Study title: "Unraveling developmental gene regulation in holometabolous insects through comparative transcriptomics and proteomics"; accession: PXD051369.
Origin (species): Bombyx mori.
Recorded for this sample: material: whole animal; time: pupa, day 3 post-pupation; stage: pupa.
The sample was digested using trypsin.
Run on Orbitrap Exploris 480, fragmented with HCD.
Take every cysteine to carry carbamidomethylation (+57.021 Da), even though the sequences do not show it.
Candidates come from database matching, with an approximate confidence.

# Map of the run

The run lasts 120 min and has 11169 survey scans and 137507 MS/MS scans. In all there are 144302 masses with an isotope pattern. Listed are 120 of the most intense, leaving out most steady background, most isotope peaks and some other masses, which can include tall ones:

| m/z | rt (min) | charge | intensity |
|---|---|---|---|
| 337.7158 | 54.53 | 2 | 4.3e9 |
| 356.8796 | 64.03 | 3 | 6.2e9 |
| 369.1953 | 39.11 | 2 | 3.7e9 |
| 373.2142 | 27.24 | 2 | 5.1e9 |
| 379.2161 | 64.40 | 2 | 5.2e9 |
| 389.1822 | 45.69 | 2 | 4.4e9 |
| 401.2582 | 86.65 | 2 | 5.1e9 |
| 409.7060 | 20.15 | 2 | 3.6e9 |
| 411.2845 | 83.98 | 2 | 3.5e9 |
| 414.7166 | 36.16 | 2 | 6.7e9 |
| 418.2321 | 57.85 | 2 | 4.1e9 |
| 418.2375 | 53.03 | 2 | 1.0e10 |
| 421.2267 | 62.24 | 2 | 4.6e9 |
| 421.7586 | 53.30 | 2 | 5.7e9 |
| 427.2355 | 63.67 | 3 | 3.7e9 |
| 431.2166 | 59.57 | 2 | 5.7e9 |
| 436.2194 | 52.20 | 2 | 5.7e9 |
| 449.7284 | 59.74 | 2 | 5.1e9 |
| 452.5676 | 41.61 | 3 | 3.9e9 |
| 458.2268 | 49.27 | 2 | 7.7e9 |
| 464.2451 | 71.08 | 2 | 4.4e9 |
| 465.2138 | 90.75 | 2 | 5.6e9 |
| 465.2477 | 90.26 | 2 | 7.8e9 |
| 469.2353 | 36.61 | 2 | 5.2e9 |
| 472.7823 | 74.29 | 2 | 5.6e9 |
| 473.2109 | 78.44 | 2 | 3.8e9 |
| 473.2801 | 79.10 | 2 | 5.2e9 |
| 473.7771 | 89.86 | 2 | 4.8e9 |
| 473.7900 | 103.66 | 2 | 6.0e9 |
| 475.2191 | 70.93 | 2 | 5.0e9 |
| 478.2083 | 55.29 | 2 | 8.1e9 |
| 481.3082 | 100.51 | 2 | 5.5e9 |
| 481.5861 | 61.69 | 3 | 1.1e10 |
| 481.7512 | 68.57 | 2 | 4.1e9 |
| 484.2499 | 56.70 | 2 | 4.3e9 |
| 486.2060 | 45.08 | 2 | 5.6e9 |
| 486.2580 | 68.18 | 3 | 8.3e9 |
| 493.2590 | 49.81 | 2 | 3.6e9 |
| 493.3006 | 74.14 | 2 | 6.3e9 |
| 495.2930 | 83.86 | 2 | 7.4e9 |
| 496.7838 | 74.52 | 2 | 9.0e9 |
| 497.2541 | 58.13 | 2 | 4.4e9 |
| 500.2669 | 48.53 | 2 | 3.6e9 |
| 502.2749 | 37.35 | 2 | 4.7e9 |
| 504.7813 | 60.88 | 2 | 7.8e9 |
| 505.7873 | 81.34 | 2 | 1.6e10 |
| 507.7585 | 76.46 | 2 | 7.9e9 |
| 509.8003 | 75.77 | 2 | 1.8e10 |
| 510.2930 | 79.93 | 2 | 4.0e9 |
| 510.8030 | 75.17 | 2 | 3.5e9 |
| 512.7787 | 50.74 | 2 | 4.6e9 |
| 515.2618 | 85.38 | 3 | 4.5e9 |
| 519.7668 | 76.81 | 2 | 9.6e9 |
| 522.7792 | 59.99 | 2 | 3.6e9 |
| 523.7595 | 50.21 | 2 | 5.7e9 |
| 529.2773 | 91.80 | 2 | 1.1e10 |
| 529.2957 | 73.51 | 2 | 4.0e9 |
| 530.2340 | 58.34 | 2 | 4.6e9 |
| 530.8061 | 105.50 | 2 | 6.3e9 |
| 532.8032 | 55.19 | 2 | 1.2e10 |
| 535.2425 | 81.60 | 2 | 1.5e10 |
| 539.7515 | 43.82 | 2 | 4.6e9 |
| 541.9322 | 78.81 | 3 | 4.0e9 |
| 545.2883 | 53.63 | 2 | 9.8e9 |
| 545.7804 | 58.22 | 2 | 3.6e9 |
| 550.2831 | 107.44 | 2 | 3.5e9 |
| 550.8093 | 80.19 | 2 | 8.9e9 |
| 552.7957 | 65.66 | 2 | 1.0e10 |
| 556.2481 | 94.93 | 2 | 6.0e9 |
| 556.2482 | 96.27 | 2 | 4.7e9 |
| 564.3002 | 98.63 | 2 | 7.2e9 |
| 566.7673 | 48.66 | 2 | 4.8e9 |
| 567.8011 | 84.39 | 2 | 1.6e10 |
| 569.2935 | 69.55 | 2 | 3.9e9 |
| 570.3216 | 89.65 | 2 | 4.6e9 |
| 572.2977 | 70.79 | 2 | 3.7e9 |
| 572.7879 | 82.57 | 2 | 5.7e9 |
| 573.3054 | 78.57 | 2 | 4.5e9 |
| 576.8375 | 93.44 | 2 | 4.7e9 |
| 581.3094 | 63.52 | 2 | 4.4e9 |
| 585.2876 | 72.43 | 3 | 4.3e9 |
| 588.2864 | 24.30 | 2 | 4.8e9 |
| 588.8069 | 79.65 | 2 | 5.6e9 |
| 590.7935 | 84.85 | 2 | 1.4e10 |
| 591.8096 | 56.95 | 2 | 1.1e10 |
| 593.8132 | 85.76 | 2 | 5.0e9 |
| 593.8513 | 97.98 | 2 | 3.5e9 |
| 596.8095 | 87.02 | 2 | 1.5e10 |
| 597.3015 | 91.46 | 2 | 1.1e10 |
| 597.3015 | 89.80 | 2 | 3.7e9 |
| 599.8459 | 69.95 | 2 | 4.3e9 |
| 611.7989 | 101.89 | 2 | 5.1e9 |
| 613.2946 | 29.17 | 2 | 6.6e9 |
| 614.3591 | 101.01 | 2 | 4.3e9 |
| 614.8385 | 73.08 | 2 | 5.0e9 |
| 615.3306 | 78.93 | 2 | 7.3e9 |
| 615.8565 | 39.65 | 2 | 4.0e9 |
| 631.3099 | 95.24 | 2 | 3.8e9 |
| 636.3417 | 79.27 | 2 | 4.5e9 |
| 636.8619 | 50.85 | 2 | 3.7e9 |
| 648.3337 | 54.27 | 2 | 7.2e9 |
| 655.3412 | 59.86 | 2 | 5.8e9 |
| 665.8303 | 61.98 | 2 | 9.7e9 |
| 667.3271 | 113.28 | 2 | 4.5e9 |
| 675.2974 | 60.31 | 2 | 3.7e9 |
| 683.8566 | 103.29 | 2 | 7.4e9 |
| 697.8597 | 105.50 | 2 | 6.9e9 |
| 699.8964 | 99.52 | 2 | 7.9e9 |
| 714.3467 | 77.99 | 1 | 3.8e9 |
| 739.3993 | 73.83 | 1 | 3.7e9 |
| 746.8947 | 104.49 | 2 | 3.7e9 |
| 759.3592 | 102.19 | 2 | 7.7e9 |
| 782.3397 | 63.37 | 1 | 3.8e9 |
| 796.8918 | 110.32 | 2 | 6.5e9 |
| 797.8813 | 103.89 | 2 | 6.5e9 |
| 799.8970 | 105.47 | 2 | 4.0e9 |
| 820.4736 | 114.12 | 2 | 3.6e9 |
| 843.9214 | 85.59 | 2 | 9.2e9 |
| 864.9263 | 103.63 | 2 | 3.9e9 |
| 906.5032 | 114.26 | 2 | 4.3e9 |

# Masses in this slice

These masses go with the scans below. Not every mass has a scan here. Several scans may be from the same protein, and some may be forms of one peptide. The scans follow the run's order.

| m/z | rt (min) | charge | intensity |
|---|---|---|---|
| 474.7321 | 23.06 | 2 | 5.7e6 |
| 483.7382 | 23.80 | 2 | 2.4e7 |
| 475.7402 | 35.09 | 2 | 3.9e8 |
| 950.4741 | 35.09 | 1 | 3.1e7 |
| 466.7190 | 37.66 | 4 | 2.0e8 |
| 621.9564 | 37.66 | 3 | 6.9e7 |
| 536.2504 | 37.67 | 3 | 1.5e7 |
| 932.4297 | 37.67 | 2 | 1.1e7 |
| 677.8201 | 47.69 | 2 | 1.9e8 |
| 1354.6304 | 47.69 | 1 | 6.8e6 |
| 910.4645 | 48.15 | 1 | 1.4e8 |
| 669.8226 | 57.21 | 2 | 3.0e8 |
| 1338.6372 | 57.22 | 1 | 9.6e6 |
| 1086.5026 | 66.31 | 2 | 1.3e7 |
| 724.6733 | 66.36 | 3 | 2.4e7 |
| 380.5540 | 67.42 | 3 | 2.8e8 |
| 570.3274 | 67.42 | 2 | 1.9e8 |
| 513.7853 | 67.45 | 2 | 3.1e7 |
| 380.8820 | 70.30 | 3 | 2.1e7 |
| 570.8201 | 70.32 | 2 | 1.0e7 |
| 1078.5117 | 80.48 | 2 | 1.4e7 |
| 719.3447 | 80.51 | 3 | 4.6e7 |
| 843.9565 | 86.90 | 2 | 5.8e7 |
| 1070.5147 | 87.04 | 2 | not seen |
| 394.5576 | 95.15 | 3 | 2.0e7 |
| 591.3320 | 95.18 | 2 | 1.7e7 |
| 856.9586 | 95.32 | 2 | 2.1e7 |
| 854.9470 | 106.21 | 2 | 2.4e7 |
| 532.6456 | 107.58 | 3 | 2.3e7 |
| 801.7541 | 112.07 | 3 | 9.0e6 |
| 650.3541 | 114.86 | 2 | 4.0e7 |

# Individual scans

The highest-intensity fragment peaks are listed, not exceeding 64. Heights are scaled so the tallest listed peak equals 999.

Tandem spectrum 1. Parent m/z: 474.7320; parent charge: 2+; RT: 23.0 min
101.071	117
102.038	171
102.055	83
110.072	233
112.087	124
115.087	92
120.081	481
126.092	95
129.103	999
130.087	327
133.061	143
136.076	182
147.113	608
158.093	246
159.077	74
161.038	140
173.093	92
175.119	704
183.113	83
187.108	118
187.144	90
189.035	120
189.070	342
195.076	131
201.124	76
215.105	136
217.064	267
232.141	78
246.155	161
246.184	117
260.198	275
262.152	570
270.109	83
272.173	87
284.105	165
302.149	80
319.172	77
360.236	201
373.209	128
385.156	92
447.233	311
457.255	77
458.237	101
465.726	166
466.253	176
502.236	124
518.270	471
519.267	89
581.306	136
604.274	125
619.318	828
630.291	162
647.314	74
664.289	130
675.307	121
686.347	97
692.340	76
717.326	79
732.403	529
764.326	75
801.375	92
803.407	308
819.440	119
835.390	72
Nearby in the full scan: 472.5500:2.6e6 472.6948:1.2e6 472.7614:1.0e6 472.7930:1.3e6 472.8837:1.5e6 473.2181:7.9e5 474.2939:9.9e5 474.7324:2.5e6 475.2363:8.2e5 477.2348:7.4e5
Top candidate: M[Oxidation]S[Dehydrated]ITAQSGR (probable)
Interpreted peaks: 101.07 imm Q, 112.09 imm R-NH3, 158.09 y1-NH3, 175.12 y1, 189.07 a2, 217.06 b2, 232.14 y2, 319.17 y3, 447.23 y4, 465.73 precursor-H2O²⁺, 502.24 b5, 518.27 y5, 619.32 y6, 630.29 b6, 717.33 b7, 732.40 y7

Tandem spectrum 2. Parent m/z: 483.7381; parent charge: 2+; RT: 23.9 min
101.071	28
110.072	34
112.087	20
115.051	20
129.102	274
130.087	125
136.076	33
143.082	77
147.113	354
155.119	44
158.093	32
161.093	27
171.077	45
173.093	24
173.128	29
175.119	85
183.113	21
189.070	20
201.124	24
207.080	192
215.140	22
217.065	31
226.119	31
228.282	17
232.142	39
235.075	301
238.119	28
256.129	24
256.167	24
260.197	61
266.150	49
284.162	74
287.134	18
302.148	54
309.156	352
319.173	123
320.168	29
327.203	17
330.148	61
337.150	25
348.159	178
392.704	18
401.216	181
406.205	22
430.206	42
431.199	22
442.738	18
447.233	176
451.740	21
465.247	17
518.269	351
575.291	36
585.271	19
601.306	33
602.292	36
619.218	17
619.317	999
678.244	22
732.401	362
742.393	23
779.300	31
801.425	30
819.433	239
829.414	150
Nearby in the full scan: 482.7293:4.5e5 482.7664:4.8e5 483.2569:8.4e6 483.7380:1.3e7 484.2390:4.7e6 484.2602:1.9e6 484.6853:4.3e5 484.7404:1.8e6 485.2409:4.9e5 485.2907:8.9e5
Relative to scan 1, the neutral mass is about 18.01 Da heavier. The peaks in common include scan 1's y1, y2, y3, y4, y5, y6 and y7. Moved by the same mass: scan 1's b2 to 235.08.
Top candidate: M[Oxidation]SITAQSGR (secure)
Interpreted peaks: 101.07 imm Q, 112.09 imm R-NH3, 158.09 y1-NH3, 171.08 b2-CH4SO, 173.09 internal-TA, 173.13 internal-SI-CO, 175.12 y1, 183.11 internal-SI-H2O, 201.12 internal-SI, 207.08 a2, 215.14 internal-IT, 217.07 b2-H2O, 232.14 y2, 235.08 b2, 284.16 b3-CH4SO, 287.13 internal-AQS, 302.15 y3-NH3, 319.17 y3, 320.17 a3, 330.15 b3-H2O, 348.16 b3, 401.22 y8-H2O²⁺, 430.21 y4-NH3, 431.20 b4-H2O, 447.23 y4, 451.74 precursor-CH4SO²⁺, 518.27 y5, 601.31 y6-H2O, 602.29 y6-NH3, 619.32 y6, 732.40 y7, 801.43 y8-H2O, 819.43 y8

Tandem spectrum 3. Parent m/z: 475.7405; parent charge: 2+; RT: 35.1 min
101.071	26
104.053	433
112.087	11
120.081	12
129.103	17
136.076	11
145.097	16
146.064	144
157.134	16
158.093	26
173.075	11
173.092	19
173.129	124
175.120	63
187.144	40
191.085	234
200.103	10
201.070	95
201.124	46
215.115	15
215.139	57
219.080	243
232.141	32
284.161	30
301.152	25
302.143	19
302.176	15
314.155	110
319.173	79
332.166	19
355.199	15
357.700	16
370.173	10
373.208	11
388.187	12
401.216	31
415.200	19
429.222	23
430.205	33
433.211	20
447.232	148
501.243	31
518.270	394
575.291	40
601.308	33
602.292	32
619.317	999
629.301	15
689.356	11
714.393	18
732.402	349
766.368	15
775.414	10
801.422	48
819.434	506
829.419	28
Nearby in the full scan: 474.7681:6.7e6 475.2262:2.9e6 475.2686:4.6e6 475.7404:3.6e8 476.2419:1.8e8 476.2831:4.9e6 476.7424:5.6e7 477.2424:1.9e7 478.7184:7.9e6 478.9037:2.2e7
Compared with scan 2, this peptide measures about 16.00 Da lighter. Recurring here: that scan's y1, y2, y3, y4, y5, y6, y7 and y8. Shifted by that mass: that scan's b2 to 219.08, b3 to 332.17.
Top candidate: MSITAQSGR (secure)
Interpreted peaks: 101.07 imm Q, 104.05 imm M, 112.09 imm R-NH3, 145.10 internal-TA-CO, 158.09 y1-NH3, 173.09 internal-TA, 173.13 internal-SI-CO, 175.12 y1, 187.14 internal-IT-CO, 191.09 a2, 200.10 internal-AQ, 201.07 b2-H2O, 201.12 internal-SI, 215.12 y2-NH3, 215.14 internal-IT, 219.08 b2, 232.14 y2, 301.15 internal-TAQ, 302.14 y3-NH3, 314.16 b3-H2O, 319.17 y3, 332.17 b3, 357.70 y7-H2O²⁺, 373.21 internal-SITA, 401.22 y8-H2O²⁺, 415.20 b4-H2O, 429.22 y4-H2O, 430.21 y4-NH3, 433.21 b4, 447.23 y4, 501.24 y5-NH3, 518.27 y5, 601.31 y6-H2O, 602.29 y6-NH3, 619.32 y6, 714.39 y7-H2O, 732.40 y7, 801.42 y8-H2O, 819.43 y8

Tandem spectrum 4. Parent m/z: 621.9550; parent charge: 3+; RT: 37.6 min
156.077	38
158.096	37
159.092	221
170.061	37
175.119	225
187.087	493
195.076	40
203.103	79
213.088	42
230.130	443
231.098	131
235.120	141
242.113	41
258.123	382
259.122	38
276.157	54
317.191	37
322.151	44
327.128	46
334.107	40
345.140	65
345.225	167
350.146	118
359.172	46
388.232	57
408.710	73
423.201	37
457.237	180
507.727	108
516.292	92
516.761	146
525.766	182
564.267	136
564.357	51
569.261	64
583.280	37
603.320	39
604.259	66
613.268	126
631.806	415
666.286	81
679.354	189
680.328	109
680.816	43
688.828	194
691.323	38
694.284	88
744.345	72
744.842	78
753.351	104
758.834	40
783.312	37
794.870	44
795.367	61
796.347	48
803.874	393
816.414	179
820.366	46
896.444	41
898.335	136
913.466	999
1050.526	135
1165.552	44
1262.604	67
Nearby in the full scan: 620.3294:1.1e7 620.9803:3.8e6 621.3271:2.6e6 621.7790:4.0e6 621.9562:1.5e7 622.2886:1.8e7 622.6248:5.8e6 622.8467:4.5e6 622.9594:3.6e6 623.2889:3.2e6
Top candidate: AWTENPDHPHYQAAAR (secure)
Interpreted peaks: 159.09 imm W, 175.12 y1, 203.10 internal-TE-CO, 213.09 internal-PD, 230.13 a2, 231.10 internal-TE, 235.12 internal-HP, 258.12 b2, 317.19 y3, 345.14 internal-TEN, 350.15 internal-PDH, 359.17 b3, 388.23 y4, 408.71 y7²⁺, 457.24 y8²⁺, 516.29 y5, 525.77 y9²⁺, 583.28 y10²⁺, 631.81 y11²⁺, 679.35 y6, 688.83 y12²⁺, 744.35 y13-H2O²⁺, 744.84 y13-NH3²⁺, 753.35 y13²⁺, 794.87 y14-H2O²⁺, 795.37 y14-NH3²⁺, 803.87 y14²⁺, 816.41 y7, 896.44 y8-NH3, 913.47 y8, 1050.53 y9, 1165.55 y10, 1262.60 y11

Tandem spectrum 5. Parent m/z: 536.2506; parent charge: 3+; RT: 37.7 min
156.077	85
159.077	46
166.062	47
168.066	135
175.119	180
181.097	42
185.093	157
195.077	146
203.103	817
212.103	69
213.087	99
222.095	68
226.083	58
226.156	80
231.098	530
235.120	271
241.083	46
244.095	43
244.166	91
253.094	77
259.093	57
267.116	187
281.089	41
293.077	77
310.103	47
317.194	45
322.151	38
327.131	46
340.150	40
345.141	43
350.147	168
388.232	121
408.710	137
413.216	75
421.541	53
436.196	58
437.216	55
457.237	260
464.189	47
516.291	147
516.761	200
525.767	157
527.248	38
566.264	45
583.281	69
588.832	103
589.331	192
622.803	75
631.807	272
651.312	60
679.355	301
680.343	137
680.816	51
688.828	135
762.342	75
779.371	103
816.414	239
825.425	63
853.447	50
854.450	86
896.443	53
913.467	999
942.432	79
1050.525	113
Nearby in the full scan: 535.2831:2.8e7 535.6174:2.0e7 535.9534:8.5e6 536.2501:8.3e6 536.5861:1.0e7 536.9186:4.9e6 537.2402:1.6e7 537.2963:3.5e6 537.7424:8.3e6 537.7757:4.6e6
Against scan 4, this peptide measures about 257.11 Da lighter. The two peak together, so the shorter may have broken off the longer in the ion source. Recurring here: scan 4's y7²⁺, y8, y8²⁺, y9, y9²⁺, y10²⁺, y11²⁺ and y12²⁺.
Top candidate: TENPDHPHYQAAAR (secure)
Interpreted peaks: 175.12 y1, 203.10 a2, 212.10 internal-NP, 213.09 b2-H2O, 226.08 internal-EN-H2O, 231.10 b2, 235.12 internal-HP, 244.10 internal-EN, 253.09 internal-DH, 317.19 y3, 327.13 b3-H2O, 345.14 b3, 350.15 internal-PDH, 388.23 y4, 408.71 y7²⁺, 421.54 y11³⁺, 457.24 y8²⁺, 464.19 internal-NPDH, 516.29 y5, 525.77 y9²⁺, 583.28 y10²⁺, 622.80 y11-H2O²⁺, 631.81 y11²⁺, 679.36 y6, 688.83 y12²⁺, 816.41 y7, 896.44 y8-NH3, 913.47 y8, 1050.53 y9

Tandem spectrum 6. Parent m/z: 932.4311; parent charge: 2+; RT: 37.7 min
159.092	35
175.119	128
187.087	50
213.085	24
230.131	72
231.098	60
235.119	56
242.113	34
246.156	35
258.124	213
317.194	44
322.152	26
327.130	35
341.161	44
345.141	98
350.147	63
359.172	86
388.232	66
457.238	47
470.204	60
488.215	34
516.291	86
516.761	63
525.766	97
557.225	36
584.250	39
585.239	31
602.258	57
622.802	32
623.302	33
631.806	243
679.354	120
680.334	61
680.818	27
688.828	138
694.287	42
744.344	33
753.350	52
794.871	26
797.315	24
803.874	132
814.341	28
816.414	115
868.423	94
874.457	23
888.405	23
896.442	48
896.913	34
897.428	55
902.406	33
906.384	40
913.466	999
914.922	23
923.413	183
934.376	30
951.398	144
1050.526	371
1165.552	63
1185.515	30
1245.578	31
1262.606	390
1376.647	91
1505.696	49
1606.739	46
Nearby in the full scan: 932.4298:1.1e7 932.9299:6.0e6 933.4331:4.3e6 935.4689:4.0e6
The same neutral mass as scan 4, in a different charge state and at about the same time. Shared peaks include that scan's y9, y9²⁺, y10, y11, y11²⁺, y12²⁺, y13²⁺ and y14²⁺.
Top candidate: AWTENPDHPHYQAAAR (secure)
Interpreted peaks: 159.09 imm W, 175.12 y1, 230.13 a2, 231.10 internal-TE, 235.12 internal-HP, 246.16 y2, 258.12 b2, 317.19 y3, 327.13 internal-NPD, 341.16 b3-H2O, 345.14 internal-TEN, 350.15 internal-PDH, 359.17 b3, 388.23 y4, 457.24 y8²⁺, 470.20 b4-H2O, 488.22 b4, 516.29 y5, 525.77 y9²⁺, 584.25 b5-H2O, 602.26 b5, 622.80 y11-H2O²⁺, 623.30 y11-H2O²⁺+i, 631.81 y11²⁺, 679.35 y6, 688.83 y12²⁺, 744.34 y13-H2O²⁺, 753.35 y13²⁺, 794.87 y14-H2O²⁺, 797.32 b7-NH3, 803.87 y14²⁺, 814.34 b7, 816.41 y7, 888.41 y15-NH3²⁺, 896.44 y8-NH3, 896.91 y15²⁺, 913.47 y8, 934.38 b8-NH3, 951.40 b8, 1050.53 y9, 1165.55 y10, 1185.52 b10, 1245.58 y11-NH3, 1262.61 y11, 1376.65 y12, 1505.70 y13, 1606.74 y14

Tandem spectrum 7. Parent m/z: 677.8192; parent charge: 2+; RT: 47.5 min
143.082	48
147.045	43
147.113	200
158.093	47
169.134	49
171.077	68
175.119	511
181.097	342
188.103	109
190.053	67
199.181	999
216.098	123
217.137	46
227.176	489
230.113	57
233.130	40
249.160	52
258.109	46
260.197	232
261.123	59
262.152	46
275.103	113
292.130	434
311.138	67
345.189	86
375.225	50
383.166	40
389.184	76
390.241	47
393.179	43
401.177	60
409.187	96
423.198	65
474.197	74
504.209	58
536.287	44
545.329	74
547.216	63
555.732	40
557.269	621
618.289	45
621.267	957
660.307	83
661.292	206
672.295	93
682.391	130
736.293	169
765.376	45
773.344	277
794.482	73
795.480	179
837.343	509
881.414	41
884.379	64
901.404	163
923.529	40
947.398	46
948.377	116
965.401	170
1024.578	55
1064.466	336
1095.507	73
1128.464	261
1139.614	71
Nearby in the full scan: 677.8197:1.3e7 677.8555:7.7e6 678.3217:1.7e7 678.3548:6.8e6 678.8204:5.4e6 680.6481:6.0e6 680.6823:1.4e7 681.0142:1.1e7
Top candidate: LIYQTDPDM[Oxidation]SR (secure)
Interpreted peaks: 158.09 y1-NH3, 175.12 y1, 199.18 a2, 227.18 b2, 230.11 internal-QT, 262.15 y2, 292.13 internal-YQ, 311.14 y5²⁺, 345.19 y3-CH4SO, 390.24 b3, 393.18 internal-YQT, 409.19 y3, 474.20 y8-H2O²⁺, 555.73 y9-H2O²⁺, 557.27 y5-CH4SO, 621.27 y5, 672.30 y6-CH4SO, 736.29 y6, 773.34 y7-CH4SO, 837.34 y7, 901.40 y8-CH4SO, 947.40 y8-H2O, 948.38 y8-NH3, 965.40 y8, 1064.47 y9-CH4SO, 1128.46 y9
Probably co-isolated: NTDTQIHAVDLK (2+), giving 147.11 y1, 216.10 b2, 260.20 y2, 375.23 y3, 545.33 y5, 682.39 y6, 795.48 y7, 881.41 b8, 923.53 y8, 1024.58 y9, 1095.51 b10, 1139.61 y10

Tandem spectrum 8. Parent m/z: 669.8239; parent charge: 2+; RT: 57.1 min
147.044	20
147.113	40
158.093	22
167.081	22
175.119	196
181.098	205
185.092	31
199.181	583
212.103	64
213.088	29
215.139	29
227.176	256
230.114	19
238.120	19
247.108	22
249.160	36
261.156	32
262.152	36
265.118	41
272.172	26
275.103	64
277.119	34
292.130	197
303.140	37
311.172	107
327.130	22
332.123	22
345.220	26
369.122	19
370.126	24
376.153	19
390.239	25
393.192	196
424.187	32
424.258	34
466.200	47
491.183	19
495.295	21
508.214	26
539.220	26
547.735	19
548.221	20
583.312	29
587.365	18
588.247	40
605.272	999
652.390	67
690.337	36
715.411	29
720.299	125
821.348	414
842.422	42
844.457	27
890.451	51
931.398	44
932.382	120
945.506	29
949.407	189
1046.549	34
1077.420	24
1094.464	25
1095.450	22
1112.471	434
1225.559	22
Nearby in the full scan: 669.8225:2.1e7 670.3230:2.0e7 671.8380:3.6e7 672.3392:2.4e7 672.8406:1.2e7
Relative to scan 7, this peptide measures about 15.99 Da lighter. Shared peaks include scan 7's b2, b3, y1 and y2. Shifted by that mass, divided by the ion's charge: that scan's y3 to 393.19, y5 to 605.27, y5²⁺ to 303.14, y6 to 720.30, y7 to 821.35.
Top candidate: LIYQTDPDMSR (secure)
Interpreted peaks: 158.09 y1-NH3, 175.12 y1, 185.09 internal-DP-CO, 199.18 a2, 212.10 internal-QT-H2O, 213.09 internal-DP, 227.18 b2, 230.11 internal-QT, 262.15 y2, 292.13 internal-YQ, 303.14 y5²⁺, 390.24 b3, 393.19 y3, 466.20 y8-H2O²⁺, 547.74 y9-H2O²⁺, 548.22 y9-NH3²⁺, 588.25 y5-NH3, 605.27 y5, 720.30 y6, 821.35 y7, 931.40 y8-H2O, 932.38 y8-NH3, 949.41 y8, 1094.46 y9-H2O, 1095.45 y9-NH3, 1112.47 y9, 1225.56 y10

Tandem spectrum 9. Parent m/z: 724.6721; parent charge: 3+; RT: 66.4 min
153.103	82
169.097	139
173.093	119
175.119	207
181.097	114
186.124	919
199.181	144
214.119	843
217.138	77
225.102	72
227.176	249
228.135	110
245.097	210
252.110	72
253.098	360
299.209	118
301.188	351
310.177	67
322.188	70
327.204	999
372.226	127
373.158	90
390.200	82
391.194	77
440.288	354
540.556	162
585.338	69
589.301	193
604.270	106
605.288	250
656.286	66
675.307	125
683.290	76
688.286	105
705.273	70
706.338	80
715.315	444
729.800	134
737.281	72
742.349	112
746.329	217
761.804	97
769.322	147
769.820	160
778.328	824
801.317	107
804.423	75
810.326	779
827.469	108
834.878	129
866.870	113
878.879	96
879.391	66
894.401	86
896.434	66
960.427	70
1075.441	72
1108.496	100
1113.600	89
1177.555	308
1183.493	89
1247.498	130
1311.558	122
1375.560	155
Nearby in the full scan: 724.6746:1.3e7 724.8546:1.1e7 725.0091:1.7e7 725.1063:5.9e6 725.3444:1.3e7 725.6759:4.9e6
Top candidate: NVLLLPM[Oxidation]GAGDDM[Oxidation]AHSQNEK (secure)
Interpreted peaks: 186.12 a2, 199.18 internal-LL-CO, 214.12 b2, 227.18 internal-LL, 245.10 internal-PM[Oxidation], 299.21 a3, 310.18 b3-NH3, 327.20 b3, 390.20 y3, 440.29 b4, 605.29 y5, 656.29 y13-CH4SO²⁺, 688.29 y13²⁺, 729.80 y14-CH4SO²⁺, 742.35 y6, 761.80 y14²⁺, 778.33 y15-CH4SO²⁺, 801.32 y15-H2O²⁺, 810.33 y15²⁺, 866.87 y16²⁺, 960.43 y8, 1075.44 y9, 1247.50 y11, 1311.56 y13-CH4SO, 1375.56 y13
Probably co-isolated: NHKEEMSQLTGQNSGDVNVEINVAPGK (4+), giving 252.11 b2, 301.19 y3, 372.23 y4, 585.34 y6, 827.47 y8

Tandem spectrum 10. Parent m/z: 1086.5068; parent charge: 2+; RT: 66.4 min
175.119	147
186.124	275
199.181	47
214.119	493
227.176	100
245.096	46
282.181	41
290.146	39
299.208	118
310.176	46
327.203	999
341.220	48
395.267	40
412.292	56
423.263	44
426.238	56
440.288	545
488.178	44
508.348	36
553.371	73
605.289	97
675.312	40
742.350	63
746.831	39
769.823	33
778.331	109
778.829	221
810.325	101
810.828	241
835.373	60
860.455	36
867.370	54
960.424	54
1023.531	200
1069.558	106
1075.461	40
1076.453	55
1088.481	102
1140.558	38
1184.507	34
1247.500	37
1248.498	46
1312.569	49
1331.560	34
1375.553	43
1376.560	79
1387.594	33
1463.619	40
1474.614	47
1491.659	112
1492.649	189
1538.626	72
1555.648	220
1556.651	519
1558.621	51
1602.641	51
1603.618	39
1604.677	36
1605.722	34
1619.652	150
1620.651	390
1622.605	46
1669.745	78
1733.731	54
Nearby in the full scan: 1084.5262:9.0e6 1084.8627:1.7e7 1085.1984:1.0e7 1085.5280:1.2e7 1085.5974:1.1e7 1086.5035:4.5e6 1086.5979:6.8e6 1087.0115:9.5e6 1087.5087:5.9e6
Same neutral mass as scan 9, in a different charge state and at about the same time. The peaks in common include that scan's b4, y5, y6, y8, y9, y11, y13 and y15²⁺.
Top candidate: NVLLLPM[Oxidation]GAGDDM[Oxidation]AHSQNEK (secure)
Interpreted peaks: 186.12 a2, 199.18 internal-LL-CO, 214.12 b2, 227.18 internal-LL, 245.10 internal-PM[Oxidation], 299.21 a3, 310.18 b3-NH3, 327.20 b3, 412.29 a4, 423.26 b4-NH3, 440.29 b4, 553.37 b5, 605.29 y5, 742.35 y6, 778.33 y15-CH4SO²⁺, 810.33 y15²⁺, 960.42 y8, 1075.46 y9, 1247.50 y11, 1248.50 y11+i, 1375.55 y13, 1555.65 y15-CH4SO, 1619.65 y15

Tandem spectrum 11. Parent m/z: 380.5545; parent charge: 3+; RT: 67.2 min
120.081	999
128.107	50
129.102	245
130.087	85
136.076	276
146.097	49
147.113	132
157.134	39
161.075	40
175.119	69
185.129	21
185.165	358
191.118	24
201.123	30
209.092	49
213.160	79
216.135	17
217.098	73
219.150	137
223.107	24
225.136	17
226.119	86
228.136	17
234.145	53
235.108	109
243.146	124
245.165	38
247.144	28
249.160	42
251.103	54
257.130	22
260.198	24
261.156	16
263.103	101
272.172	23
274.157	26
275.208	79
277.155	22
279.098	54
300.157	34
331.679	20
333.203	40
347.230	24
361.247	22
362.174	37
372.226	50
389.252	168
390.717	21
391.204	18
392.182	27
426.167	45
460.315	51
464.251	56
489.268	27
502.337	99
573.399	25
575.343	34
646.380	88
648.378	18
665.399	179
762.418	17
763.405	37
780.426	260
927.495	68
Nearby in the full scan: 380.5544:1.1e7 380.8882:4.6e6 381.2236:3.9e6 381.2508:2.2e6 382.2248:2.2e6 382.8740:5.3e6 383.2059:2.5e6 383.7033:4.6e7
Top candidate: LVFDYINKK (secure)
Interpreted peaks: 120.08 imm F, 129.10 y1-H2O, 130.09 y1-NH3, 136.08 imm Y, 147.11 y1, 185.17 a2, 213.16 b2, 219.15 internal-VF-CO, 228.14 internal-IN, 235.11 internal-FD-CO, 243.15 internal-NK, 247.14 internal-VF, 249.16 internal-YI-CO, 251.10 internal-DY-CO, 263.10 internal-FD, 275.21 y2, 277.16 internal-YI, 279.10 internal-DY, 333.20 y5²⁺, 362.17 internal-VFD, 372.23 y3-NH3, 389.25 y3, 390.72 y6²⁺, 392.18 internal-DYI, 426.17 internal-FDY, 464.25 y7²⁺, 502.34 y4, 648.38 y5-NH3, 665.40 y5, 762.42 y6-H2O, 763.41 y6-NH3, 780.43 y6, 927.50 y7

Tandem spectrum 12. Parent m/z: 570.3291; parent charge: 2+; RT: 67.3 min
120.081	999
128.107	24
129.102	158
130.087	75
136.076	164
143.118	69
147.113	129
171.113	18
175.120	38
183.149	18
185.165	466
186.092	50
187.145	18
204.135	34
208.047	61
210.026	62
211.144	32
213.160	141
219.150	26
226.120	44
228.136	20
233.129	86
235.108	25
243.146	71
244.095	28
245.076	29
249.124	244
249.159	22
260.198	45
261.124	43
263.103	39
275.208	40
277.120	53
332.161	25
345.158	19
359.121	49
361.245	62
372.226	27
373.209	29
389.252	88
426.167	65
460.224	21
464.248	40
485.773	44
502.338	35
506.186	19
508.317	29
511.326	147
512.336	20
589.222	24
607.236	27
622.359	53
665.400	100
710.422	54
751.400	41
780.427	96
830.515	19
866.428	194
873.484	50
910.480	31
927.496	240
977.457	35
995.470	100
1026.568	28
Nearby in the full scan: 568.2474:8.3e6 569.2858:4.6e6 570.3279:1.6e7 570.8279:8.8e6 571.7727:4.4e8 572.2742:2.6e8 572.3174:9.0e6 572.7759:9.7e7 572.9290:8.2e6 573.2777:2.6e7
The same neutral mass as scan 11, in a different charge state and at about the same time. The peaks in common include that scan's y1, y2, y3, y4, y5, y6, y7 and y7²⁺.
Top candidate: LVFDYINKK (secure)
Interpreted peaks: 120.08 imm F, 129.10 y1-H2O, 130.09 y1-NH3, 136.08 imm Y, 147.11 y1, 185.17 a2, 213.16 b2, 228.14 internal-IN, 235.11 internal-FD-CO, 243.15 internal-NK, 263.10 internal-FD, 275.21 y2, 372.23 y3-NH3, 389.25 y3, 426.17 internal-FDY, 464.25 y7²⁺, 502.34 y4, 665.40 y5, 751.40 b6, 780.43 y6, 927.50 y7, 1026.57 y8

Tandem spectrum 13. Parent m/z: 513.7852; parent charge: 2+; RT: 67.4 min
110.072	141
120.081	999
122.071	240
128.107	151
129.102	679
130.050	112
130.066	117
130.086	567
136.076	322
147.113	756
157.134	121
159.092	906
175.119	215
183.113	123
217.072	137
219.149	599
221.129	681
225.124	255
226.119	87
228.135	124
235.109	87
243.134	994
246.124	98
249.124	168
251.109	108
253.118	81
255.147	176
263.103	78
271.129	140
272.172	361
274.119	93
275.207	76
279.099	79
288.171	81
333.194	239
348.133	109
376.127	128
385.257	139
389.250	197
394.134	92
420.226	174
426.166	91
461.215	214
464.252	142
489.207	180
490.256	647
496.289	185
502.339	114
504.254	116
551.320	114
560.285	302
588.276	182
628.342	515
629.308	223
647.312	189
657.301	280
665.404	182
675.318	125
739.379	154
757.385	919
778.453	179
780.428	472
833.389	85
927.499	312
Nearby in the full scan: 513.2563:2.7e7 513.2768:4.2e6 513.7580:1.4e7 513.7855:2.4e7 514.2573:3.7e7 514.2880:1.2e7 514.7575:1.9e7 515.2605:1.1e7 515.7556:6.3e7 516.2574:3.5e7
Against scan 11, this peptide measures about 113.09 Da lighter. The two peak together, so the shorter may have broken off the longer in the ion source. Shared peaks include that scan's y1, y2, y3, y4, y5, y6, y7 and y7²⁺.
Top candidate: VFDYINKK (secure)
Interpreted peaks: 120.08 imm F, 129.10 y1-H2O, 130.09 y1-NH3, 136.08 imm Y, 147.11 y1, 219.15 a2, 275.21 y2, 389.25 y3, 426.17 internal-FDY, 464.25 y7²⁺, 502.34 y4, 665.40 y5, 780.43 y6, 927.50 y7

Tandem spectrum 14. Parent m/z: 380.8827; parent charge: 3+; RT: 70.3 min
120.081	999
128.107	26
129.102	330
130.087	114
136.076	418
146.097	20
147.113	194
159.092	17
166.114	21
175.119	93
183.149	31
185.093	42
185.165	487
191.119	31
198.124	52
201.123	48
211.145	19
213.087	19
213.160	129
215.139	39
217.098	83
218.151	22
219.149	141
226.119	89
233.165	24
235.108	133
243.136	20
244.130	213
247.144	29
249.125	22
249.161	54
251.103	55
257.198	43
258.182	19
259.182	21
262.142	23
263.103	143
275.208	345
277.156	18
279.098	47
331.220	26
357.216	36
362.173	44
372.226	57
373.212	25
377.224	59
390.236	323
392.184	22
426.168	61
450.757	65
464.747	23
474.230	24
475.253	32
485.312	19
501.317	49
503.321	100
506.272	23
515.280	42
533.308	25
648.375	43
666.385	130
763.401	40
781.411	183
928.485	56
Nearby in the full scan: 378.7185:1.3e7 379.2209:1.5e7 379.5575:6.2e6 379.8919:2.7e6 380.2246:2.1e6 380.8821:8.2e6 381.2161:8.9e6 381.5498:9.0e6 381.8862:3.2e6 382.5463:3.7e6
Relative to scan 12, this peptide measures about 0.98 Da heavier. Recurring here: scan 12's b2, y1 and y2. Moved by the same mass: that scan's y3 to 390.24, y4 to 503.32, y5 to 666.39, y6 to 781.41, y7 to 928.49.
Top candidate: LVFDYIN[Deamidated]KK (secure)
Interpreted peaks: 120.08 imm F, 129.10 y1-H2O, 130.09 y1-NH3, 136.08 imm Y, 147.11 y1, 185.17 a2, 213.16 b2, 219.15 internal-VF-CO, 235.11 internal-FD-CO, 244.13 internal-N[Deamidated]K, 247.14 internal-VF, 249.16 internal-YI-CO, 251.10 internal-DY-CO, 257.20 y2-H2O, 258.18 y2-NH3, 263.10 internal-FD, 275.21 y2, 277.16 internal-YI, 279.10 internal-DY, 357.22 internal-IN[Deamidated]K, 362.17 internal-VFD, 372.23 y3-H2O, 373.21 y3-NH3, 390.24 y3, 392.18 internal-DYI, 426.17 internal-FDY, 464.75 y7²⁺, 475.25 b4, 485.31 y4-H2O, 503.32 y4, 666.39 y5, 763.40 y6-H2O, 781.41 y6, 928.49 y7

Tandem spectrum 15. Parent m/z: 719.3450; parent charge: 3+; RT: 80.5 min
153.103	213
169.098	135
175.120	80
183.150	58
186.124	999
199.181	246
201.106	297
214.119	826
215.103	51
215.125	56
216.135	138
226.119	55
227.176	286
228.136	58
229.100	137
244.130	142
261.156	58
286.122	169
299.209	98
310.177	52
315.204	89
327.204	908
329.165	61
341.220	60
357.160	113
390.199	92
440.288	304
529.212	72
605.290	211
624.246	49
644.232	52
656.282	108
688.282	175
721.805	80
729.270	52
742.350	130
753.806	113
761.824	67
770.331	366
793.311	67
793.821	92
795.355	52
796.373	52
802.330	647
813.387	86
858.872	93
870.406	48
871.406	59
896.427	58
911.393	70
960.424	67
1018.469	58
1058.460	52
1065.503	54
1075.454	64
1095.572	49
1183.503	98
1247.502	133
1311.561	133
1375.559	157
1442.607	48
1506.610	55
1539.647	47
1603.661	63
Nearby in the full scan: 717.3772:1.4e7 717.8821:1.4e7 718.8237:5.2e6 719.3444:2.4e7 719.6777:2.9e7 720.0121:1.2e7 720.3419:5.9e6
Relative to scan 9, this peptide measures about 15.98 Da lighter. Recurring here: scan 9's y3, y5, y6, y8, y9, y11, y13 and y13²⁺. Moved by the same mass, divided by the ion's charge: that scan's y14²⁺ to 753.81, y15²⁺ to 802.33, y16²⁺ to 858.87.
Top candidate: NVLLLPMGAGDDM[Oxidation]AHSQNEK (probable)
Interpreted peaks: 186.12 a2, 199.18 internal-LL-CO, 201.11 internal-PM-CO, 214.12 b2, 215.13 b2+i, 227.18 internal-LL, 229.10 internal-PM, 286.12 internal-PMG, 299.21 a3, 310.18 b3-NH3, 327.20 b3, 357.16 internal-PMGA, 390.20 y3, 440.29 b4, 529.21 internal-PMGAGD, 605.29 y5, 656.28 y13-CH4SO²⁺, 688.28 y13²⁺, 721.81 y14-CH4SO²⁺, 742.35 y6, 753.81 y14²⁺, 770.33 y15-CH4SO²⁺, 793.82 y15-NH3²⁺, 802.33 y15²⁺, 813.39 y7, 858.87 y16²⁺, 896.43 y8-CH4SO, 960.42 y8, 1075.45 y9, 1183.50 y11-CH4SO, 1247.50 y11, 1311.56 y13-CH4SO, 1375.56 y13, 1442.61 y14-CH4SO, 1506.61 y14, 1539.65 y15-CH4SO, 1603.66 y15

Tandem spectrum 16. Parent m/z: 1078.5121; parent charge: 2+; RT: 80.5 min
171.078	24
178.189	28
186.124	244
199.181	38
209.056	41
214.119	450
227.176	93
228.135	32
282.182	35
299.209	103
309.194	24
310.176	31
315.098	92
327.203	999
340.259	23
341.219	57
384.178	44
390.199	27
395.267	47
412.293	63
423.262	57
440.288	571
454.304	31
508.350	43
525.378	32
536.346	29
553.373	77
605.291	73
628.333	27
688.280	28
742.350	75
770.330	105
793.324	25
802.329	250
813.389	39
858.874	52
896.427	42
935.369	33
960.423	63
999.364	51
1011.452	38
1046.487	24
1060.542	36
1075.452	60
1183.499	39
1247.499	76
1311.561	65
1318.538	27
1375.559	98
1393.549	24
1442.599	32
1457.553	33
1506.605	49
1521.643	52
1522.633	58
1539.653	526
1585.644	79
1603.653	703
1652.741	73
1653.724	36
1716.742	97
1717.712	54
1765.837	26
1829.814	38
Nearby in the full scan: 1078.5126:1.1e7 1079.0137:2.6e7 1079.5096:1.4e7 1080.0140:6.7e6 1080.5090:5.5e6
The same neutral mass as scan 15, at another charge and at about the same time. The peaks in common include that scan's y9, y11, y13, y13²⁺, y14, y15, y15²⁺ and y16²⁺.
Top candidate: NVLLLPMGAGDDM[Oxidation]AHSQNEK (secure)
Interpreted peaks: 186.12 a2, 199.18 internal-LL-CO, 214.12 b2, 227.18 internal-LL, 299.21 a3, 309.19 b3-H2O, 310.18 b3-NH3, 327.20 b3, 340.26 internal-LLL, 390.20 y3, 412.29 a4, 423.26 b4-NH3, 440.29 b4, 525.38 a5, 536.35 b5-NH3, 553.37 b5, 605.29 y5, 688.28 y13²⁺, 742.35 y6, 770.33 y15-CH4SO²⁺, 793.32 y15-H2O²⁺, 802.33 y15²⁺, 813.39 y7, 858.87 y16²⁺, 896.43 y8-CH4SO, 960.42 y8, 1011.45 y9-CH4SO, 1075.45 y9, 1183.50 y11-CH4SO, 1247.50 y11, 1311.56 y13-CH4SO, 1318.54 y12, 1375.56 y13, 1442.60 y14-CH4SO, 1506.61 y14, 1539.65 y15-CH4SO, 1585.64 y15-H2O, 1603.65 y15, 1652.74 y16-CH4SO, 1716.74 y16, 1829.81 y17

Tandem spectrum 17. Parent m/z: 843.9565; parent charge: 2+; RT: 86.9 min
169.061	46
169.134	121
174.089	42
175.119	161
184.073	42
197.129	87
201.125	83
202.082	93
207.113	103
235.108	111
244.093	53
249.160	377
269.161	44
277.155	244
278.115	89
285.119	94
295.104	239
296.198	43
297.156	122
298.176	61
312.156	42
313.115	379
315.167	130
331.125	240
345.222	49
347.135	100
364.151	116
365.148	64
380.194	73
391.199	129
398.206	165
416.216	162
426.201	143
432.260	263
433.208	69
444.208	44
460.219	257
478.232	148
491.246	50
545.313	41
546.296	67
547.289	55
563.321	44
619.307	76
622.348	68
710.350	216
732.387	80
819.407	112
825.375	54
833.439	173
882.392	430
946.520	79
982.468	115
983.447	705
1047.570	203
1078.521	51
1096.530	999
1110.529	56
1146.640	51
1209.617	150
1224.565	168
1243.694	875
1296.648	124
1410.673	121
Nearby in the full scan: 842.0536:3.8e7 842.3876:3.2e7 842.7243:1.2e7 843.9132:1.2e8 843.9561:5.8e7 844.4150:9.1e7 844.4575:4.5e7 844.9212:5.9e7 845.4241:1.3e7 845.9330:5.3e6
Top candidate: EGGSIPVTITLQEASGK (probable)
Interpreted peaks: 169.06 b2-H2O, 184.07 internal-GGS-H2O, 202.08 internal-GGS, 244.09 b3, 298.18 internal-SIP, 313.12 b4-H2O, 315.17 internal-GGSI, 331.13 b4, 416.22 a5, 426.20 b5-H2O, 444.21 b5, 491.25 y5, 619.31 y6, 622.35 y12²⁺, 732.39 y7, 833.44 y8, 946.52 y9, 1047.57 y10, 1146.64 y11, 1243.69 y12
Probably co-isolated: LYNSILTGDYDSAVR (2+), giving 175.12 y1, 277.16 b2, 345.22 y3, 391.20 b3, 432.26 y4, 478.23 b4, 710.35 y6, 825.38 y7, 882.39 y8, 983.45 y9, 1096.53 y10, 1209.62 y11, 1296.65 y12

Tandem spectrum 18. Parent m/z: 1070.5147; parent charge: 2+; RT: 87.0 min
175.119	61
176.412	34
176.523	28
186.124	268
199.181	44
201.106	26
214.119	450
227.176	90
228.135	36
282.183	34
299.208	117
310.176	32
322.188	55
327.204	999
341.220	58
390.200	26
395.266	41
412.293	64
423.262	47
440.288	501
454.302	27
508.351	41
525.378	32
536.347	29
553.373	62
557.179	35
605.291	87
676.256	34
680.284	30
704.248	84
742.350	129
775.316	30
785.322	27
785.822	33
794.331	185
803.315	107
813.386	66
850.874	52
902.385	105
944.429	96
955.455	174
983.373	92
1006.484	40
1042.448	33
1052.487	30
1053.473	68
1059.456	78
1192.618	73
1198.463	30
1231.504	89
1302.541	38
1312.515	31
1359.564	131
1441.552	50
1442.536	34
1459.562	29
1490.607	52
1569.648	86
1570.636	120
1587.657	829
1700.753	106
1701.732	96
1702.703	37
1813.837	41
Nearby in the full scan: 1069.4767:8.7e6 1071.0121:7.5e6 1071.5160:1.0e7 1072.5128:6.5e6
Relative to scan 16, this peptide measures about 15.99 Da lighter. Recurring here: that scan's b2, b3, b4, b5, y3, y5, y6 and y7. Shifted by that mass: that scan's y8 to 944.43, y9 to 1059.46, y11 to 1231.50, y12 to 1302.54, y13 to 1359.56.
Top candidate: NVLLLPMGAGDDMAHSQNEK (secure)
Interpreted peaks: 186.12 a2, 199.18 internal-LL-CO, 214.12 b2, 227.18 internal-LL, 299.21 a3, 310.18 b3-NH3, 327.20 b3, 390.20 y3, 412.29 a4, 423.26 b4-NH3, 440.29 b4, 525.38 a5, 536.35 b5-NH3, 553.37 b5, 605.29 y5, 680.28 y13²⁺, 742.35 y6, 785.32 y15-H2O²⁺, 785.82 y15-NH3²⁺, 794.33 y15²⁺, 813.39 y7, 850.87 y16²⁺, 944.43 y8, 1059.46 y9, 1231.50 y11, 1302.54 y12, 1359.56 y13, 1490.61 y14, 1569.65 y15-H2O, 1570.64 y15-NH3, 1587.66 y15, 1700.75 y16, 1813.84 y17

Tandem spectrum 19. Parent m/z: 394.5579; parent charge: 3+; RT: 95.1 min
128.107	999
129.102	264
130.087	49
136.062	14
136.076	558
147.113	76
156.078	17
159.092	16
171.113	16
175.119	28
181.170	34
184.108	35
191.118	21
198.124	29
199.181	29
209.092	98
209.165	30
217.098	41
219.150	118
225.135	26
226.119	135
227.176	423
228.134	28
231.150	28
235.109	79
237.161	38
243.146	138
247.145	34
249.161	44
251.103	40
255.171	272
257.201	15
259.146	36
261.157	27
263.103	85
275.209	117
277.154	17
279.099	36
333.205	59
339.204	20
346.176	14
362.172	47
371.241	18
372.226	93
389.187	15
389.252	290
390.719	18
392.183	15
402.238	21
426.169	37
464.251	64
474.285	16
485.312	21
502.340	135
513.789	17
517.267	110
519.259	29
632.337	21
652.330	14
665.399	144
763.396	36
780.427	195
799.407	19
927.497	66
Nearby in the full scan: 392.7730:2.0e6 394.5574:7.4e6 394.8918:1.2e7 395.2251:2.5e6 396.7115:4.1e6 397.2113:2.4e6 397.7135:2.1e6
Compared with scan 12, this peptide measures about 42.01 Da heavier. The peaks in common include scan 12's y1, y2, y3, y4, y5, y6, y7 and y7²⁺. Moved by the same mass: scan 12's b2 to 255.17.
Top candidate: [Acetyl]-LVFDYINKK (probable)
Interpreted peaks: 128.11 a1, 129.10 y1-H2O, 130.09 y1-NH3, 136.08 imm Y, 147.11 y1, 219.15 internal-VF-CO, 227.18 a2, 228.13 internal-IN, 235.11 internal-FD-CO, 237.16 b2-H2O, 243.15 internal-NK, 247.15 internal-VF, 249.16 internal-YI-CO, 251.10 internal-DY-CO, 255.17 b2, 263.10 internal-FD, 275.21 y2, 277.15 internal-YI, 279.10 internal-DY, 333.21 y5²⁺, 362.17 internal-VFD, 371.24 y3-H2O, 372.23 y3-NH3, 389.25 y3, 390.72 y6²⁺, 392.18 internal-DYI, 402.24 b3, 426.17 internal-FDY, 464.25 y7²⁺, 485.31 y4-NH3, 502.34 y4, 513.79 y8²⁺, 517.27 b4, 665.40 y5, 763.40 y6-NH3, 780.43 y6, 927.50 y7

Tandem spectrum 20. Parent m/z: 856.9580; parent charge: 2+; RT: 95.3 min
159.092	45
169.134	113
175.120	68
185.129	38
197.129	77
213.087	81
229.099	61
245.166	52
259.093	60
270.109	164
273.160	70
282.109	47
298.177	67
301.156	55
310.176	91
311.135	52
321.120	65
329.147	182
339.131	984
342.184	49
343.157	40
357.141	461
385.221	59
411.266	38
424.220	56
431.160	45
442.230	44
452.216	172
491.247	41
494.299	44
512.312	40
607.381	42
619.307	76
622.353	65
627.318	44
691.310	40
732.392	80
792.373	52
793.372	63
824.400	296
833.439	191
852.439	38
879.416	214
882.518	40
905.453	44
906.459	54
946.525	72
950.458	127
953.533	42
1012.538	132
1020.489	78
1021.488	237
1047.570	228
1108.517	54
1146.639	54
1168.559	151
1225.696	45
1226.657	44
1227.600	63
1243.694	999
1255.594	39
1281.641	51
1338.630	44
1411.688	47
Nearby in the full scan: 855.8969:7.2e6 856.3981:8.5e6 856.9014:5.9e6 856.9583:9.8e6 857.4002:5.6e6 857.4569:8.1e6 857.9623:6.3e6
Against scan 17, this peptide measures about 26.00 Da heavier. Shared peaks include that scan's y6, y7, y8, y9, y10, y11, y12 and y12²⁺.
Top candidate: [Delta:H(2)C(2)]-EGGSIPVTITLQEASGK (probable)
Interpreted peaks: 169.13 internal-PV-CO, 197.13 internal-PV, 213.09 b2, 270.11 b3, 298.18 internal-SIP, 329.15 a4, 339.13 b4-H2O, 357.14 b4, 442.23 internal-LQEA, 452.22 b5-H2O, 491.25 y5, 512.31 internal-PVTIT, 619.31 y6, 622.35 y12²⁺, 732.39 y7, 833.44 y8, 946.53 y9, 1047.57 y10, 1146.64 y11, 1226.66 y12-NH3, 1243.69 y12

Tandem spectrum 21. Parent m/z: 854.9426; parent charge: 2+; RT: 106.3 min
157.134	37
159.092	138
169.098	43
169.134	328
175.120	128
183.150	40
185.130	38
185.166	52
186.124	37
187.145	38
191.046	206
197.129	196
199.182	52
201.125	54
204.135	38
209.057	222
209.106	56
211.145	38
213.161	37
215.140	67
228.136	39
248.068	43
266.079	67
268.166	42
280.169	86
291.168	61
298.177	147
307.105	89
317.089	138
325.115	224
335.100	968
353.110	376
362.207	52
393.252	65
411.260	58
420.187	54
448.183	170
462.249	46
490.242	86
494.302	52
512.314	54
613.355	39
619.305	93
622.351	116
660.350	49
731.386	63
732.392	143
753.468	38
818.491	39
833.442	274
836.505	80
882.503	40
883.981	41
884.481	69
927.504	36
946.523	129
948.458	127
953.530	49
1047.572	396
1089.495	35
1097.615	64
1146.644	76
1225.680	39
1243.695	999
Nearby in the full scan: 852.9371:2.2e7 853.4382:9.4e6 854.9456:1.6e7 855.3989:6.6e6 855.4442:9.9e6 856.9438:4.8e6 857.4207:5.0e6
Relative to scan 17, the neutral mass is about 21.97 Da heavier. The peaks in common include that scan's y6, y7, y8, y9, y10, y11, y12 and y12²⁺.
Top candidate: EGGSIPVTITLQEASGK and a sodium ion in place of a proton (+21.982 Da), position not fixed by the fragments (probable)
Interpreted peaks: 169.13 internal-PV-CO, 183.15 internal-IP-CO, 186.12 y2-H2O, 187.15 internal-TI-CO, 191.05 b2-H2O, 197.13 internal-PV, 201.13 internal-SI, 204.14 y2, 209.06 b2, 211.15 internal-IP, 215.14 internal-TI, 248.07 b3-H2O, 266.08 b3, 280.17 internal-SIP-H2O, 291.17 y3, 298.18 internal-SIP, 325.12 a4, 335.10 b4-H2O, 353.11 b4, 362.21 y4, 411.26 internal-IPVT, 448.18 b5-H2O, 512.31 internal-PVTIT, 613.36 y12-H2O²⁺, 619.31 y6, 622.35 y12²⁺, 732.39 y7, 833.44 y8, 946.52 y9, 1047.57 y10, 1146.64 y11, 1225.68 y12-H2O, 1243.70 y12

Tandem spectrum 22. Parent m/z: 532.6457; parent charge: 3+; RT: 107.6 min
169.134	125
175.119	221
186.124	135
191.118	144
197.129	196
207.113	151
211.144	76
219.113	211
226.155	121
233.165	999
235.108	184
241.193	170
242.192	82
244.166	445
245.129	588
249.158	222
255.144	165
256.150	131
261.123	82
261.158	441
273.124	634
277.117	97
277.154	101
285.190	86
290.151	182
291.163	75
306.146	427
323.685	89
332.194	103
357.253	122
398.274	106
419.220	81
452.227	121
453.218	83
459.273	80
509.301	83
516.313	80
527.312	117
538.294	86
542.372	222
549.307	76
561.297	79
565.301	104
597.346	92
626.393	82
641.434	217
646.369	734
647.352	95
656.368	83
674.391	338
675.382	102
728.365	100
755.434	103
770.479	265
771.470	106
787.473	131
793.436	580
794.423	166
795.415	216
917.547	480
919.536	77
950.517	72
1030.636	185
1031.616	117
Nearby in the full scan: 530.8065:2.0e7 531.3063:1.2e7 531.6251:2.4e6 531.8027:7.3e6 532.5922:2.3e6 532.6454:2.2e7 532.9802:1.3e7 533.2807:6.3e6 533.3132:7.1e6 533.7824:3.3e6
Top candidate: LFAAYLFEVGKLPK (secure)
Interpreted peaks: 226.16 y2-H2O, 233.17 a2, 244.17 y2, 261.16 b2, 285.19 internal-VGK, 290.15 internal-FAA, 306.15 internal-AAY, 332.19 b3, 357.25 y3, 398.27 internal-VGKL, 453.22 internal-FAAY, 459.27 y8²⁺, 542.37 y5, 597.35 y10²⁺, 641.43 y6, 770.48 y7, 917.55 y8, 1030.64 y9

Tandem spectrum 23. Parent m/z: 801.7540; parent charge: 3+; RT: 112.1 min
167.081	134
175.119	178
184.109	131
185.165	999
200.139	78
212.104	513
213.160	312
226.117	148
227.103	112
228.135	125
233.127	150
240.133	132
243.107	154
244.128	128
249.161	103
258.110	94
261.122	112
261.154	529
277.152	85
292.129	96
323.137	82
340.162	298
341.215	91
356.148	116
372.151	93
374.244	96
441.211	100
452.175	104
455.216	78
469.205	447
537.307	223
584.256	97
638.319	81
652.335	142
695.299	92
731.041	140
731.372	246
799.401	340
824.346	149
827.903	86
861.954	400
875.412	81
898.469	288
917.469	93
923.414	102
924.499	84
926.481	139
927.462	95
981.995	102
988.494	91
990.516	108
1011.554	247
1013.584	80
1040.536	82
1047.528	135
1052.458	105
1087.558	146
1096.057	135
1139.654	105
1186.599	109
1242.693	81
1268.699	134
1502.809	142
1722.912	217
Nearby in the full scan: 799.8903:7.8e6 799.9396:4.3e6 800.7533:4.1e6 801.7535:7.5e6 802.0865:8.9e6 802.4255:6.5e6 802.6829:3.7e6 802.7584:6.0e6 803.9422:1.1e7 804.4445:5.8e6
Top candidate: LVPNQEPEEVEKLVFDYINK (secure)
Interpreted peaks: 184.11 internal-PN-CO, 185.17 a2, 200.14 internal-IN-CO, 212.10 internal-PN, 213.16 b2, 227.10 internal-EP, 228.14 internal-IN, 244.13 y2-NH3, 258.11 internal-QE, 261.15 y2, 340.16 internal-PNQ, 356.15 internal-EPE, 372.15 internal-NQE, 374.24 y3, 455.22 internal-PEEV, 469.21 internal-PNQE, 537.31 y4, 584.26 internal-PEEVE, 652.34 y5, 731.04 y18³⁺, 731.37 y18³⁺+i, 799.40 y6, 861.95 y14²⁺, 898.47 y7, 917.47 y15-H2O²⁺, 926.48 y15²⁺, 982.00 y16-NH3²⁺, 990.52 y16²⁺, 1011.55 y8, 1047.53 y17²⁺, 1087.56 y18-NH3²⁺, 1096.06 y18²⁺, 1139.65 y9, 1268.70 y10, 1722.91 y14

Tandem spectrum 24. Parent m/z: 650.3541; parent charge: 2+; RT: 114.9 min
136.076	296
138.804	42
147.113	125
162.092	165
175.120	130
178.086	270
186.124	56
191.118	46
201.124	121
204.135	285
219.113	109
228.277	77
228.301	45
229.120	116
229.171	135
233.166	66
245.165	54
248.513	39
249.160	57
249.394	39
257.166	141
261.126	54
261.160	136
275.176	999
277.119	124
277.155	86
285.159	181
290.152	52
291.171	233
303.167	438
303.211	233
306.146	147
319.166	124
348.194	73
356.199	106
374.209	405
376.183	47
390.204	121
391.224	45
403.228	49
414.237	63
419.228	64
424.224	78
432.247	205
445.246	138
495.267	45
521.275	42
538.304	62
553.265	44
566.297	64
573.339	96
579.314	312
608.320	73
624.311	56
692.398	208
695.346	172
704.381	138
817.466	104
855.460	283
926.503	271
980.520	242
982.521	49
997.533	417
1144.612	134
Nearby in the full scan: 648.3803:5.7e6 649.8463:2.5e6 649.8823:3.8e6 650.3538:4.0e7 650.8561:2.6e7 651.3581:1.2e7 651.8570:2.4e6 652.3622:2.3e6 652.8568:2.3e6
Top candidate: [Acetyl]-LFAAYLFEVGK (probable)
Interpreted peaks: 136.08 imm Y, 147.11 y1, 186.12 y2-H2O, 191.12 internal-FA-CO, 201.12 internal-EV-CO, 204.14 y2, 219.11 internal-FA, 229.12 internal-EV, 233.17 internal-LF-CO, 249.16 internal-YL-CO, 261.16 internal-LF, 275.18 a2, 277.12 internal-FE, 277.16 internal-YL, 285.16 b2-H2O, 290.15 internal-FAA, 303.17 b2, 306.15 internal-AAY, 348.19 internal-AYL, 356.20 b3-H2O, 374.21 b3, 390.20 internal-LFE, 414.24 y4-H2O, 419.23 y7-H2O²⁺, 424.22 internal-YLF, 432.25 y4, 445.25 b4, 553.27 internal-YLFE, 579.31 y5, 692.40 y6, 855.46 y7, 926.50 y8, 980.52 y9-NH3, 997.53 y9, 1144.61 y10

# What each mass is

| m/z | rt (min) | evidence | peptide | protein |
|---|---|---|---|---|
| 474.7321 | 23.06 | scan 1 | M[Oxidation]S[Dehydrated]ITAQSGR | Peptidase M20 dimerisation domain-containing protein (A0A8R2APB7) |
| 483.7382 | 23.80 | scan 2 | M[Oxidation]SITAQSGR | Peptidase M20 dimerisation domain-containing protein (A0A8R2APB7) |
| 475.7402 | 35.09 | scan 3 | MSITAQSGR | Peptidase M20 dimerisation domain-containing protein (A0A8R2APB7) |
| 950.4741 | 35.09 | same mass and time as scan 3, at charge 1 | MSITAQSGR | Peptidase M20 dimerisation domain-containing protein (A0A8R2APB7) |
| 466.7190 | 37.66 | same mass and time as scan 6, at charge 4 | AWTENPDHPHYQAAAR | Peptidase M20 dimerisation domain-containing protein (A0A8R2APB7) |
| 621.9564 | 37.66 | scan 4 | AWTENPDHPHYQAAAR | Peptidase M20 dimerisation domain-containing protein (A0A8R2APB7) |
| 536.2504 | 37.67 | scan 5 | TENPDHPHYQAAAR | Peptidase M20 dimerisation domain-containing protein (A0A8R2APB7) |
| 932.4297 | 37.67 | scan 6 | AWTENPDHPHYQAAAR | Peptidase M20 dimerisation domain-containing protein (A0A8R2APB7) |
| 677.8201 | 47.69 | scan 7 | LIYQTDPDM[Oxidation]SR | Peptidase M20 dimerisation domain-containing protein (A0A8R2APB7) |
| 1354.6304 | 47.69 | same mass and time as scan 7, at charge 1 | LIYQTDPDM[Oxidation]SR | Peptidase M20 dimerisation domain-containing protein (A0A8R2APB7) |
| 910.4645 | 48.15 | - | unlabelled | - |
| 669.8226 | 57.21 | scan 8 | LIYQTDPDMSR | Peptidase M20 dimerisation domain-containing protein (A0A8R2APB7) |
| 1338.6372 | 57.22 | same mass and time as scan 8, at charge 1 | LIYQTDPDMSR | Peptidase M20 dimerisation domain-containing protein (A0A8R2APB7) |
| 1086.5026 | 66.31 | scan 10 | NVLLLPM[Oxidation]GAGDDM[Oxidation]AHSQNEK | Peptidase M20 dimerisation domain-containing protein (A0A8R2APB7) |
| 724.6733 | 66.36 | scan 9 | NVLLLPM[Oxidation]GAGDDM[Oxidation]AHSQNEK | Peptidase M20 dimerisation domain-containing protein (A0A8R2APB7) |
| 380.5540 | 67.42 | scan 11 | LVFDYINKK | Peptidase M20 dimerisation domain-containing protein (A0A8R2APB7) |
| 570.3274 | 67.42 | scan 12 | LVFDYINKK | Peptidase M20 dimerisation domain-containing protein (A0A8R2APB7) |
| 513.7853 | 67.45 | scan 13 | VFDYINKK | Peptidase M20 dimerisation domain-containing protein (A0A8R2APB7) |
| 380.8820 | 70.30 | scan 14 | LVFDYIN[Deamidated]KK | Peptidase M20 dimerisation domain-containing protein (A0A8R2APB7) |
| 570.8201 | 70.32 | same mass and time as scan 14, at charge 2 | LVFDYIN[Deamidated]KK | Peptidase M20 dimerisation domain-containing protein (A0A8R2APB7) |
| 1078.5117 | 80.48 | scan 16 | NVLLLPMGAGDDM[Oxidation]AHSQNEK | Peptidase M20 dimerisation domain-containing protein (A0A8R2APB7) |
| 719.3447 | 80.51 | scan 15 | NVLLLPMGAGDDM[Oxidation]AHSQNEK | Peptidase M20 dimerisation domain-containing protein (A0A8R2APB7) |
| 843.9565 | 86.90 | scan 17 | EGGSIPVTITLQEASGK | Peptidase M20 dimerisation domain-containing protein (A0A8R2APB7) |
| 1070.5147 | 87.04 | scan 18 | NVLLLPMGAGDDMAHSQNEK | Peptidase M20 dimerisation domain-containing protein (A0A8R2APB7) |
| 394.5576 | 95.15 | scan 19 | [Acetyl]-LVFDYINKK | Peptidase M20 dimerisation domain-containing protein (A0A8R2APB7) |
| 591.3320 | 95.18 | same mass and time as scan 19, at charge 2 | [Acetyl]-LVFDYINKK | Peptidase M20 dimerisation domain-containing protein (A0A8R2APB7) |
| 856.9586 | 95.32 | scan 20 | [Delta:H(2)C(2)]-EGGSIPVTITLQEASGK | Peptidase M20 dimerisation domain-containing protein (A0A8R2APB7) |
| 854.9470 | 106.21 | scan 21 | EGGSIPVTITLQEASGK + a sodium ion in place of a proton (+21.982 Da) (site open) | Peptidase M20 dimerisation domain-containing protein (A0A8R2APB7) |
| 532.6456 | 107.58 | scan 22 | LFAAYLFEVGKLPK | Peptidase M20 dimerisation domain-containing protein (A0A8R2APB7) |
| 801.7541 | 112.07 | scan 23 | LVPNQEPEEVEKLVFDYINK | Peptidase M20 dimerisation domain-containing protein (A0A8R2APB7) |
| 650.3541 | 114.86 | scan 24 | [Acetyl]-LFAAYLFEVGK | Peptidase M20 dimerisation domain-containing protein (A0A8R2APB7) |

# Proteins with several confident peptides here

- Scans 1, 2, 3, 4, 5, 6, 7, 8, 9, 10, 11, 12, 13, 14, 15, 16, 17, 18, 19, 20, 21, 22, 23 and 24: 11 peptides of Peptidase M20 dimerisation domain-containing protein (A0A8R2APB7). These scans cover residues 396-416, 426-450, 454-501 and 513-526 of its 526 residues.